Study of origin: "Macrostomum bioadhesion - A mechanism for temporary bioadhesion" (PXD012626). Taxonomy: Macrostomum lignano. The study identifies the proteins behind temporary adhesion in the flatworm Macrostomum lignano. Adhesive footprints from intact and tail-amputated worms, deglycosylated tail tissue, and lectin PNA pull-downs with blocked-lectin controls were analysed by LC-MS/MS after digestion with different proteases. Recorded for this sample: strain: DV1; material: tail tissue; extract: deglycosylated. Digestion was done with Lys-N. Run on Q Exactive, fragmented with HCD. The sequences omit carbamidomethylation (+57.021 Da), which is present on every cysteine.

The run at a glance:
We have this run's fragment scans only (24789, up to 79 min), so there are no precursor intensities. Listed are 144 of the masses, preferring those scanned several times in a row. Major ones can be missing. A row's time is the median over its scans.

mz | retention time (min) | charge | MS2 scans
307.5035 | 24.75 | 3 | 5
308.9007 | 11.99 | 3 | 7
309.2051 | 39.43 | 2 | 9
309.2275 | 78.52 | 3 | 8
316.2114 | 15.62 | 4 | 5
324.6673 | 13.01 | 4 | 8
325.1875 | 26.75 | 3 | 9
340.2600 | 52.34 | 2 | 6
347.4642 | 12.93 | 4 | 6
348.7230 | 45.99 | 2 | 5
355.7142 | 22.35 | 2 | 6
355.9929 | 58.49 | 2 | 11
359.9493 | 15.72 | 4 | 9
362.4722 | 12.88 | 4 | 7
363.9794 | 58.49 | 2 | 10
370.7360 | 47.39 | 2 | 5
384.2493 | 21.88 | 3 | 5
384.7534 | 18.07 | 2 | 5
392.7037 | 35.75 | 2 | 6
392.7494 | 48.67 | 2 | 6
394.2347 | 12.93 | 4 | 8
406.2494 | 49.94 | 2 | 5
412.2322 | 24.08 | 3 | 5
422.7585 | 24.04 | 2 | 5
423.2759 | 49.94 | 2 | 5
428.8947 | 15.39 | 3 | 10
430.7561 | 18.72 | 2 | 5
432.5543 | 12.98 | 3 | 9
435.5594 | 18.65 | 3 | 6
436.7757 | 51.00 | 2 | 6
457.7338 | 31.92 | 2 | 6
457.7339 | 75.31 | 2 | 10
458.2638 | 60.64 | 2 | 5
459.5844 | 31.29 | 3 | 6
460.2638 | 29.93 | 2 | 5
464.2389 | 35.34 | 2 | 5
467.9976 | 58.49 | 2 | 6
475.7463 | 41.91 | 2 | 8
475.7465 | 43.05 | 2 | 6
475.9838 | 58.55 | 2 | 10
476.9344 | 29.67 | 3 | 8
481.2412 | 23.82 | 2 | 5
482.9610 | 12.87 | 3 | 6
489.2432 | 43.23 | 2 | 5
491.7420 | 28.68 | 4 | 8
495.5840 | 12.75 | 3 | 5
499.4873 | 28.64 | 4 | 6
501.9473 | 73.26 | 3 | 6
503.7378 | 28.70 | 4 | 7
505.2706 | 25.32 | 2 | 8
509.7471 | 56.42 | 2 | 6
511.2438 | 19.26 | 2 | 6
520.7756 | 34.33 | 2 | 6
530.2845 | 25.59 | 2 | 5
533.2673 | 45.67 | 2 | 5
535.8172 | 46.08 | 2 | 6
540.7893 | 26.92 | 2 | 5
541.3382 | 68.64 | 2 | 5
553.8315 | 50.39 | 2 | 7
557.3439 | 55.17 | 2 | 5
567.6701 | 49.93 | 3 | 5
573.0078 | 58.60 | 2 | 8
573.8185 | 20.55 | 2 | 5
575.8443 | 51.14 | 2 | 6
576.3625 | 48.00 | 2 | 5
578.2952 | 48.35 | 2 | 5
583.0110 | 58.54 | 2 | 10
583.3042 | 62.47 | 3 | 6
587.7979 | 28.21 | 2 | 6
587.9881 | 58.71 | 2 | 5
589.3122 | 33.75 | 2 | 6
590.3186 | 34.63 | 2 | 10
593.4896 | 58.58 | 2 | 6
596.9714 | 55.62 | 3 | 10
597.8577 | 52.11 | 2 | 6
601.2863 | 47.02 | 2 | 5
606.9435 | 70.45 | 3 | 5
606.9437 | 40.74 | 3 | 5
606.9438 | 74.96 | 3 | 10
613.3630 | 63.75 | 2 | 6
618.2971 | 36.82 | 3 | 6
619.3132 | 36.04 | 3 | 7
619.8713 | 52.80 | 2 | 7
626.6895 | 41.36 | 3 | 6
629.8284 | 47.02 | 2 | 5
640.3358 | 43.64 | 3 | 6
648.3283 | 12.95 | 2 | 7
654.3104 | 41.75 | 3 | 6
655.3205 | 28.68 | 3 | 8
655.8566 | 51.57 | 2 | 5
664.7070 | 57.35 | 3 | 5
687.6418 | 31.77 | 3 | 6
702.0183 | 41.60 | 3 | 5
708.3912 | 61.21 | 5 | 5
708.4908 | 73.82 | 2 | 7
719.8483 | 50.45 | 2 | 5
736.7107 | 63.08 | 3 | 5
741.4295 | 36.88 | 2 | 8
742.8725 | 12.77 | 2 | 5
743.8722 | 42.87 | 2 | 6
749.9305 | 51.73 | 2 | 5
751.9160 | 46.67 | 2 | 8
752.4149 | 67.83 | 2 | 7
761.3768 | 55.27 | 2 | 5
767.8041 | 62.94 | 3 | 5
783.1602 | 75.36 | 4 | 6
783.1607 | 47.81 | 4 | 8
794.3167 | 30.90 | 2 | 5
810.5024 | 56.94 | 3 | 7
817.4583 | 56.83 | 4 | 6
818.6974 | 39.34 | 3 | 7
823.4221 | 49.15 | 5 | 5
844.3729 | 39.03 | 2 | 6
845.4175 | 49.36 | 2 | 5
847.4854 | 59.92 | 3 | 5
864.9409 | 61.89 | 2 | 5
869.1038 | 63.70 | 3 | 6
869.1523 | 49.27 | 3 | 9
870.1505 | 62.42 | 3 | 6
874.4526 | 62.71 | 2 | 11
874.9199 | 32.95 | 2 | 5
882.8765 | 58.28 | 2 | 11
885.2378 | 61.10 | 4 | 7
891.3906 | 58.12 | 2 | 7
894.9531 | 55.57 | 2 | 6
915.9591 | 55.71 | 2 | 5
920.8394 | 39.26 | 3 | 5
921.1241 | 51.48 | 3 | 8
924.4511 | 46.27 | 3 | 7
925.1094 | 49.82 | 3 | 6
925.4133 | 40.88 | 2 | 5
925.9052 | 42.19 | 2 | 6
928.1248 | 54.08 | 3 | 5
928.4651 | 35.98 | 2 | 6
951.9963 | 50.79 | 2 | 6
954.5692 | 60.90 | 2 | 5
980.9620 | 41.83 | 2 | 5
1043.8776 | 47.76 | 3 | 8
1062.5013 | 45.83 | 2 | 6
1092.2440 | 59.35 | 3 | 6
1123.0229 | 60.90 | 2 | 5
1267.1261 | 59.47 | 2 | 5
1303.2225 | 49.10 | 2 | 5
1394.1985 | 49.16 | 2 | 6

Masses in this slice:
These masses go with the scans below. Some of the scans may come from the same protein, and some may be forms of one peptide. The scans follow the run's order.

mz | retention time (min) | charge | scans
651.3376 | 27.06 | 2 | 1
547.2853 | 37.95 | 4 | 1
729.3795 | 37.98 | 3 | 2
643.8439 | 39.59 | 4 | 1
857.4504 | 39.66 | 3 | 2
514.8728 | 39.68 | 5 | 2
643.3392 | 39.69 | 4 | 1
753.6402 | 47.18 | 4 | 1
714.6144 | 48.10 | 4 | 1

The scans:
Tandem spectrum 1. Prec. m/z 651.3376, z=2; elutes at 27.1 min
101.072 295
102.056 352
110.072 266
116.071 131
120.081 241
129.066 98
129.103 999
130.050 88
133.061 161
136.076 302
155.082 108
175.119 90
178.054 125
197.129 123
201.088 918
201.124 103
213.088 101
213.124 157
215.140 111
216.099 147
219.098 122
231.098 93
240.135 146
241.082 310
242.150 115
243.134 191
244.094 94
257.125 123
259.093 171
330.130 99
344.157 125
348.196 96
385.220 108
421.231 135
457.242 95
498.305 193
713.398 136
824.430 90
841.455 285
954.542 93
What each peak is: 101.072: imm. Q; 102.056: imm. E; 201.088: y(2)-H2O; 219.098: y(2); 240.135: b(2)-NH3; 330.130: y(3)-H2O; 344.157: int SQQ; 348.196: b(6)-H2O^2; 385.220: b(3); 421.231: b(7)^2; 457.242: int QQLS; 498.305: b(4); 713.398: b(6); 824.430: b(7)-NH3; 841.455: b(7); 954.542: b(8)
Suggested sequence: KQQLSQQLEEA
Conf.: very high, 99%
Runners-up: none close

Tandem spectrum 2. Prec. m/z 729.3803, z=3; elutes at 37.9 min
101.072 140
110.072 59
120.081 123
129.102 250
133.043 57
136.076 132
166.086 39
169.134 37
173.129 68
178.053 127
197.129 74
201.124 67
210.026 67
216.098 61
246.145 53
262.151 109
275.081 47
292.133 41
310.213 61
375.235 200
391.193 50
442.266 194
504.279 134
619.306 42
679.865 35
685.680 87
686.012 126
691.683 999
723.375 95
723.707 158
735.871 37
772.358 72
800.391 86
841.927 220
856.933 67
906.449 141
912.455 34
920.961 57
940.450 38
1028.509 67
What each peak is: 101.072: imm. Q; 173.129: a(2); 201.124: b(2); 375.235: y(3); 504.279: y(4); 619.306: y(5); 679.865: y(11)^2; 691.683: y(17)^3; 723.375: precursor-H2O^3; 723.707: precursor-NH3^3; 735.871: y(12)-NH3^2; 800.391: y(13)-NH3^2; 841.927: b(14)^2; 856.933: y(14)-NH3^2; 906.449: b(15)^2; 920.961: y(15)-NH3^2; 1028.509: y(17)-NH3^2
Suggested sequence: LSQQLEEARRNLEDESRL
Conf.: high, 90%
Runners-up: none close

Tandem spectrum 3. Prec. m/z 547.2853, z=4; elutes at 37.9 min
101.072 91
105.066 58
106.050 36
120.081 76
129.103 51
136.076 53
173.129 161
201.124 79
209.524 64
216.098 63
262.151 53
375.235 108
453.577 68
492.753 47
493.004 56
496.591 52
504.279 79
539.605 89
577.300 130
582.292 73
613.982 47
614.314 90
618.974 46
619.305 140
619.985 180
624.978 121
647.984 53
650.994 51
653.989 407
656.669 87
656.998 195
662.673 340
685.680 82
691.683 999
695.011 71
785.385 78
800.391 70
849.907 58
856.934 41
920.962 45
The same neutral mass as scan 2, at another charge and at about the same time. The peaks in common include scan 2's b(2), y(3), y(4), y(5) and y(17)^3.
What each peak is: 101.072: imm. Q; 173.129: a(2); 201.124: b(2); 216.098: int SQ; 375.235: y(3); 453.577: y(11)^3; 496.591: y(12)^3; 504.279: y(4); 539.605: y(13)^3; 577.300: y(14)^3; 619.305: y(5); 619.985: y(15)^3; 662.673: y(16)^3; 685.680: b(17)^3; 691.683: y(17)^3; 800.391: y(13)-NH3^2; 856.934: y(14)-NH3^2; 920.962: y(15)-NH3^2
Suggested sequence: LSQQLEEARRNLEDESRL
Conf.: very high, 99%
Runners-up: none close

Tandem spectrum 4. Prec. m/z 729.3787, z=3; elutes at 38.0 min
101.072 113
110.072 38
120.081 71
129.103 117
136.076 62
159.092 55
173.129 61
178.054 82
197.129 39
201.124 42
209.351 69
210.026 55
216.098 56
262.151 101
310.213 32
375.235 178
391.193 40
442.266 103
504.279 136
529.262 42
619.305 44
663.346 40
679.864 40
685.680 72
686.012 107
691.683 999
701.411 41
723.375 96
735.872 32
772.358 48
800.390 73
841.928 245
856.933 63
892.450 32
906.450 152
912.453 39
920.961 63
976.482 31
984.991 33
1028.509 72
Same neutral mass as scan 3, at another charge and at about the same time. Shared peaks include scan 3's b(2), y(3), y(4), y(5) and y(17)^3.
What each peak is: 101.072: imm. Q; 173.129: a(2); 201.124: b(2); 375.235: y(3); 504.279: y(4); 619.305: y(5); 663.346: b(11)^2; 679.864: y(11)^2; 691.683: y(17)^3; 723.375: precursor-H2O^3; 735.872: y(12)-NH3^2; 800.390: y(13)-NH3^2; 841.928: b(14)^2; 856.933: y(14)-NH3^2; 906.450: b(15)^2; 920.961: y(15)-NH3^2; 984.991: y(16)-NH3^2; 1028.509: y(17)-NH3^2
Suggested sequence: LSQQLEEARRNLEDESRL
Conf.: high, 90%
Runners-up: none close

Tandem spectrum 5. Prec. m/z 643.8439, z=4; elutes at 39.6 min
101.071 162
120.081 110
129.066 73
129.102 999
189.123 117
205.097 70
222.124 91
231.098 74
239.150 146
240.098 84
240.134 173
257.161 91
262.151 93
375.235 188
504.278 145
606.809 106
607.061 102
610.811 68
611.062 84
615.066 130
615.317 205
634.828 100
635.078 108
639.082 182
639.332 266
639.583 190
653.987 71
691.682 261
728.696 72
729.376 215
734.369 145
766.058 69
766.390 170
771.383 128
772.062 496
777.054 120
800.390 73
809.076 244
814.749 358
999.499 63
What each peak is: 101.071: imm. Q; 120.081: b(2)-H2O^2; 239.150: b(2)-H2O; 240.134: b(2)-NH3; 257.161: b(2); 375.235: y(3); 504.278: y(4); 606.809: b(10)^2; 639.082: precursor-NH3^4; 639.332: precursor-NH3^4 iso1; 639.583: precursor-NH3^4 iso2; 691.682: y(17)^3; 729.376: y(18)^3; 772.062: y(19)^3; 800.390: y(13)-NH3^2; 814.749: y(20)^3
Suggested sequence: KQQLSQQLEEARRNLEDESRL isolated at M+2
Conf.: high, 90%
Runners-up: none close

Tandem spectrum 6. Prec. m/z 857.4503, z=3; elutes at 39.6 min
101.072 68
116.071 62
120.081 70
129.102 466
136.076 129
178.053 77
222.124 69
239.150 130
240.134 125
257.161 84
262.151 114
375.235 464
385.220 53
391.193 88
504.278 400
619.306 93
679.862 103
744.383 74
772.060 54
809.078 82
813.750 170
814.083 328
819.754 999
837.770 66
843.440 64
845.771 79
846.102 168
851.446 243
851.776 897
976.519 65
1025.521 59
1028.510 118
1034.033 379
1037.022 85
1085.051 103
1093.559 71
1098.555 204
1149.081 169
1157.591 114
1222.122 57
Relative to scan 2, this peptide measures about 384.21 Da heavier. Shared peaks include scan 2's y(3), y(4), y(5) and y(11)^2. Shifted by that mass, divided by the ion's charge: that scan's b(14)^2 to 1034.033 (b(17)^2 here), b(15)^2 to 1098.555 (b(18)^2 here).
What each peak is: 101.072: imm. Q; 120.081: b(2)-H2O^2; 239.150: b(2)-H2O; 240.134: b(2)-NH3; 257.161: b(2); 375.235: y(3); 385.220: b(3); 504.278: y(4); 619.306: y(5); 679.862: y(11)^2; 744.383: y(12)^2; 772.060: y(19)^3; 851.446: precursor-H2O^3; 851.776: precursor-NH3^3; 976.519: b(16)^2; 1025.521: b(17)-NH3^2; 1028.510: y(17)-NH3^2; 1034.033: b(17)^2; 1037.022: y(17)^2; 1085.051: y(18)-NH3^2; 1093.559: y(18)^2; 1098.555: b(18)^2; 1149.081: y(19)-NH3^2; 1157.591: y(19)^2
Suggested sequence: KQQLSQQLEEARRNLEDESRL
Conf.: high, 90%
Runners-up: none close

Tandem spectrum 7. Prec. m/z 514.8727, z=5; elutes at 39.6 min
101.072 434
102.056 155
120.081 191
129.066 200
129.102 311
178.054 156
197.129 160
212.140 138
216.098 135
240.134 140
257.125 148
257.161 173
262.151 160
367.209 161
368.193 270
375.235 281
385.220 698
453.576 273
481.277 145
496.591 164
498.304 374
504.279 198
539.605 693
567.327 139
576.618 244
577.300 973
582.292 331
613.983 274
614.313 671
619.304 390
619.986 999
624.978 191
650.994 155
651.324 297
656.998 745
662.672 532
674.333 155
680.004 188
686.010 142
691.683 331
Same neutral mass as scan 6, at another charge and at about the same time. Recurring here: that scan's b(2), b(3), y(3), y(4) and y(5).
What each peak is: 101.072: imm. Q; 102.056: imm. E; 216.098: int SQ; 240.134: b(2)-NH3; 257.125: int QQ; 257.161: b(2); 367.209: b(3)-H2O; 368.193: b(3)-NH3; 375.235: y(3); 385.220: b(3); 453.576: y(11)^3; 481.277: b(4)-NH3; 496.591: y(12)^3; 498.304: b(4); 504.279: y(4); 539.605: y(13)^3; 567.327: b(5)-H2O; 577.300: y(14)^3; 619.304: y(5); 619.986: y(15)^3; 662.672: y(16)^3; 691.683: y(17)^3
Suggested sequence: KQQLSQQLEEARRNLEDESRL
Conf.: very high, 99%
Runners-up: none close

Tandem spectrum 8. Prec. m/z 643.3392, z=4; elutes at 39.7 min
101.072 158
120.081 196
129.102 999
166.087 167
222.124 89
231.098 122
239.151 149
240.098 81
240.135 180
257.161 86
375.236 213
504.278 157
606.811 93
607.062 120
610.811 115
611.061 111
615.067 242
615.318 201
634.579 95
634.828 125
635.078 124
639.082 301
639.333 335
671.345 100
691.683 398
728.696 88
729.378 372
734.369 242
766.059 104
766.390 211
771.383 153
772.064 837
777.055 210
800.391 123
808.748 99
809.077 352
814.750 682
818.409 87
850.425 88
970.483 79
Same neutral mass as scan 7, at another charge and at about the same time. Shared peaks include scan 7's b(2), y(3), y(4) and y(17)^3.
What each peak is: 101.072: imm. Q; 239.151: b(2)-H2O; 240.135: b(2)-NH3; 257.161: b(2); 375.236: y(3); 504.278: y(4); 606.811: b(10)^2; 639.082: precursor-NH3^4; 639.333: precursor-NH3^4 iso1; 671.345: y(11)-NH3^2; 691.683: y(17)^3; 729.378: y(18)^3; 772.064: y(19)^3; 800.391: y(13)-NH3^2; 814.750: y(20)^3
Suggested sequence: KQQLSQQLEEARRNLEDESRL
Conf.: high, 90%
Runners-up: none close

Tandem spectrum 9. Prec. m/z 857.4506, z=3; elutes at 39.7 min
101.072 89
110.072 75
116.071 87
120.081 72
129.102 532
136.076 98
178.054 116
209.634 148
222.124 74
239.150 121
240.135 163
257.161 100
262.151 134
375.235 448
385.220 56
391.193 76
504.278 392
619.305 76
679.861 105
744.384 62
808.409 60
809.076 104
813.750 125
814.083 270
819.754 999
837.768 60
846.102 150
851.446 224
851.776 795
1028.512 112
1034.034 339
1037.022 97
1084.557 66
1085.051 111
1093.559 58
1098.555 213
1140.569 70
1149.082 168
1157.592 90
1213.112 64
Same precursor as scan 6 and at about the same time. Shared peaks include that scan's y(3), y(4), y(5), y(11)^2, y(12)^2, y(17)^2, y(18)^2 and y(19)^2.
What each peak is: 101.072: imm. Q; 239.150: b(2)-H2O; 240.135: b(2)-NH3; 257.161: b(2); 375.235: y(3); 385.220: b(3); 504.278: y(4); 619.305: y(5); 679.861: y(11)^2; 744.384: y(12)^2; 851.446: precursor-H2O^3; 851.776: precursor-NH3^3; 1028.512: y(17)-NH3^2; 1034.034: b(17)^2; 1037.022: y(17)^2; 1084.557: y(18)-H2O^2; 1085.051: y(18)-NH3^2; 1093.559: y(18)^2; 1098.555: b(18)^2; 1149.082: y(19)-NH3^2; 1157.592: y(19)^2; 1213.112: y(20)-NH3^2
Suggested sequence: KQQLSQQLEEARRNLEDESRL
Conf.: high, 90%
Runners-up: none close

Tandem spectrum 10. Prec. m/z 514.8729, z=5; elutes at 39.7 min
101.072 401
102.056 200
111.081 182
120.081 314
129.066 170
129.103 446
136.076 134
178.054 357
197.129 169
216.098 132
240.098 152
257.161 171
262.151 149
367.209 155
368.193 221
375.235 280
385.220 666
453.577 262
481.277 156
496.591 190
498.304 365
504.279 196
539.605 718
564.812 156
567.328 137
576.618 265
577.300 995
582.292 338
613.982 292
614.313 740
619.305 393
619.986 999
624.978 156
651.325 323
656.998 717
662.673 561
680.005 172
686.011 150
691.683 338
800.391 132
Same neutral mass as scan 8, at another charge and at about the same time. The peaks in common include scan 8's b(2), y(3), y(4) and y(17)^3.
What each peak is: 101.072: imm. Q; 102.056: imm. E; 216.098: int SQ; 257.161: b(2); 367.209: b(3)-H2O; 368.193: b(3)-NH3; 375.235: y(3); 385.220: b(3); 453.577: y(11)^3; 481.277: b(4)-NH3; 496.591: y(12)^3; 498.304: b(4); 504.279: y(4); 539.605: y(13)^3; 567.328: b(5)-H2O; 577.300: y(14)^3; 619.305: y(5); 619.986: y(15)^3; 662.673: y(16)^3; 691.683: y(17)^3; 800.391: y(13)-NH3^2
Suggested sequence: KQQLSQQLEEARRNLEDESRL
Conf.: very high, 99%
Runners-up: none close

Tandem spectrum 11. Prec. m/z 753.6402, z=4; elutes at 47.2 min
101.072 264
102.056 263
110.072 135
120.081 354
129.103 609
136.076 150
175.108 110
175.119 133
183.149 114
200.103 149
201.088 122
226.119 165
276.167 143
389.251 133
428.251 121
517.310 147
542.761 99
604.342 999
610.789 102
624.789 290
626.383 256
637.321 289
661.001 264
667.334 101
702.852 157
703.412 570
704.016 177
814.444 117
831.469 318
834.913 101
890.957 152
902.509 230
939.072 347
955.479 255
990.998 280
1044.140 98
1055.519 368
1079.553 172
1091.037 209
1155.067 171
What each peak is: 101.072: imm. Q; 102.056: imm. E; 175.119: y(1); 200.103: int AQ; 201.088: int EA; 226.119: b(2)-NH3; 276.167: y(2); 389.251: y(3); 428.251: int VSQL; 517.310: y(4); 542.761: b(10)^2; 604.342: y(5); 637.321: b(17)^3; 661.001: b(18)^3; 703.412: y(6); 704.016: b(19)^3; 814.444: y(7)-NH3; 831.469: y(7); 890.957: b(16)^2; 902.509: y(8); 955.479: b(17)^2; 990.998: b(18)^2; 1055.519: b(19)^2; 1091.037: b(20)^2; 1155.067: b(21)^2
Suggested sequence: KNRAQQEGGDLGRQLEEAEAQVSQLTR
Conf.: high, 90%
Runners-up: none close

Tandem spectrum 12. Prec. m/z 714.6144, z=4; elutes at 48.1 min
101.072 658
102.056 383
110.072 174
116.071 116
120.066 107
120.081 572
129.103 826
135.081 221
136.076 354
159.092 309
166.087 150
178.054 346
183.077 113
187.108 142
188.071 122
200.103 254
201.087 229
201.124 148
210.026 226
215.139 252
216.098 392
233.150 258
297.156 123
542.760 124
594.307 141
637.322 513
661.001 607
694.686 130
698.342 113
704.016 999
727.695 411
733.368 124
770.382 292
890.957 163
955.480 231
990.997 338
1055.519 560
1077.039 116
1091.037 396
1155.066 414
Compared with scan 11, this peptide measures about 156.10 Da lighter. Recurring here: scan 11's b(17)^2, b(17)^3, b(18)^2, b(18)^3, b(19)^2, b(19)^3, b(20)^2 and b(21)^2. Moved by the same mass: that scan's y(2) to 120.066 (y(1) here), y(3) to 233.150 (y(2) here).
What each peak is: 101.072: imm. Q; 102.056: y(1)-H2O; 120.066: y(1); 183.077: int EA-H2O; 187.108: int VS; 200.103: int AQ; 201.087: int EA; 215.139: y(2)-H2O; 216.098: int SQ; 233.150: y(2); 542.760: b(10)^2; 594.307: b(16)^3; 637.322: b(17)^3; 661.001: b(18)^3; 704.016: b(19)^3; 727.695: b(20)^3; 770.382: b(21)^3; 890.957: b(16)^2; 955.480: b(17)^2; 990.997: b(18)^2; 1055.519: b(19)^2; 1091.037: b(20)^2; 1155.066: b(21)^2
Suggested sequence: KNRAQQEGGDLGRQLEEAEAQVSQLT
Conf.: high, 90%
Runners-up: none close

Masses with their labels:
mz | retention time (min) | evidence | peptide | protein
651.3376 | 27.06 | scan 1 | KQQLSQQLEEA | Paramyosin (A0A1I8JI03)
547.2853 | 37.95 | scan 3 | LSQQLEEARRNLEDESRL | Paramyosin (A0A1I8JI03)
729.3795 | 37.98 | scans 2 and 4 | LSQQLEEARRNLEDESRL | Paramyosin (A0A1I8JI03)
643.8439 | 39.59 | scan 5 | KQQLSQQLEEARRNLEDESRL isolated at M+2 | Paramyosin (A0A1I8JI03)
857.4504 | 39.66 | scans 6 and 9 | KQQLSQQLEEARRNLEDESRL | Paramyosin (A0A1I8JI03)
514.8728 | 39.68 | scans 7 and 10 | KQQLSQQLEEARRNLEDESRL | Paramyosin (A0A1I8JI03)
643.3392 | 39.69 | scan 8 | KQQLSQQLEEARRNLEDESRL | Paramyosin (A0A1I8JI03)
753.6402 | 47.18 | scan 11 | KNRAQQEGGDLGRQLEEAEAQVSQLTR | Paramyosin (A0A1I8JI03)
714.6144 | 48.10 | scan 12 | KNRAQQEGGDLGRQLEEAEAQVSQLT | Paramyosin (A0A1I8JI03)

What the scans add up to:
- Scans 1, 2, 3, 4, 5, 6, 7, 8, 9, 10, 11 and 12: 5 peptides of Paramyosin (A0A1I8JI03). These scans cover residues 1303-1329 and 1331-1351 of its 1988 residues.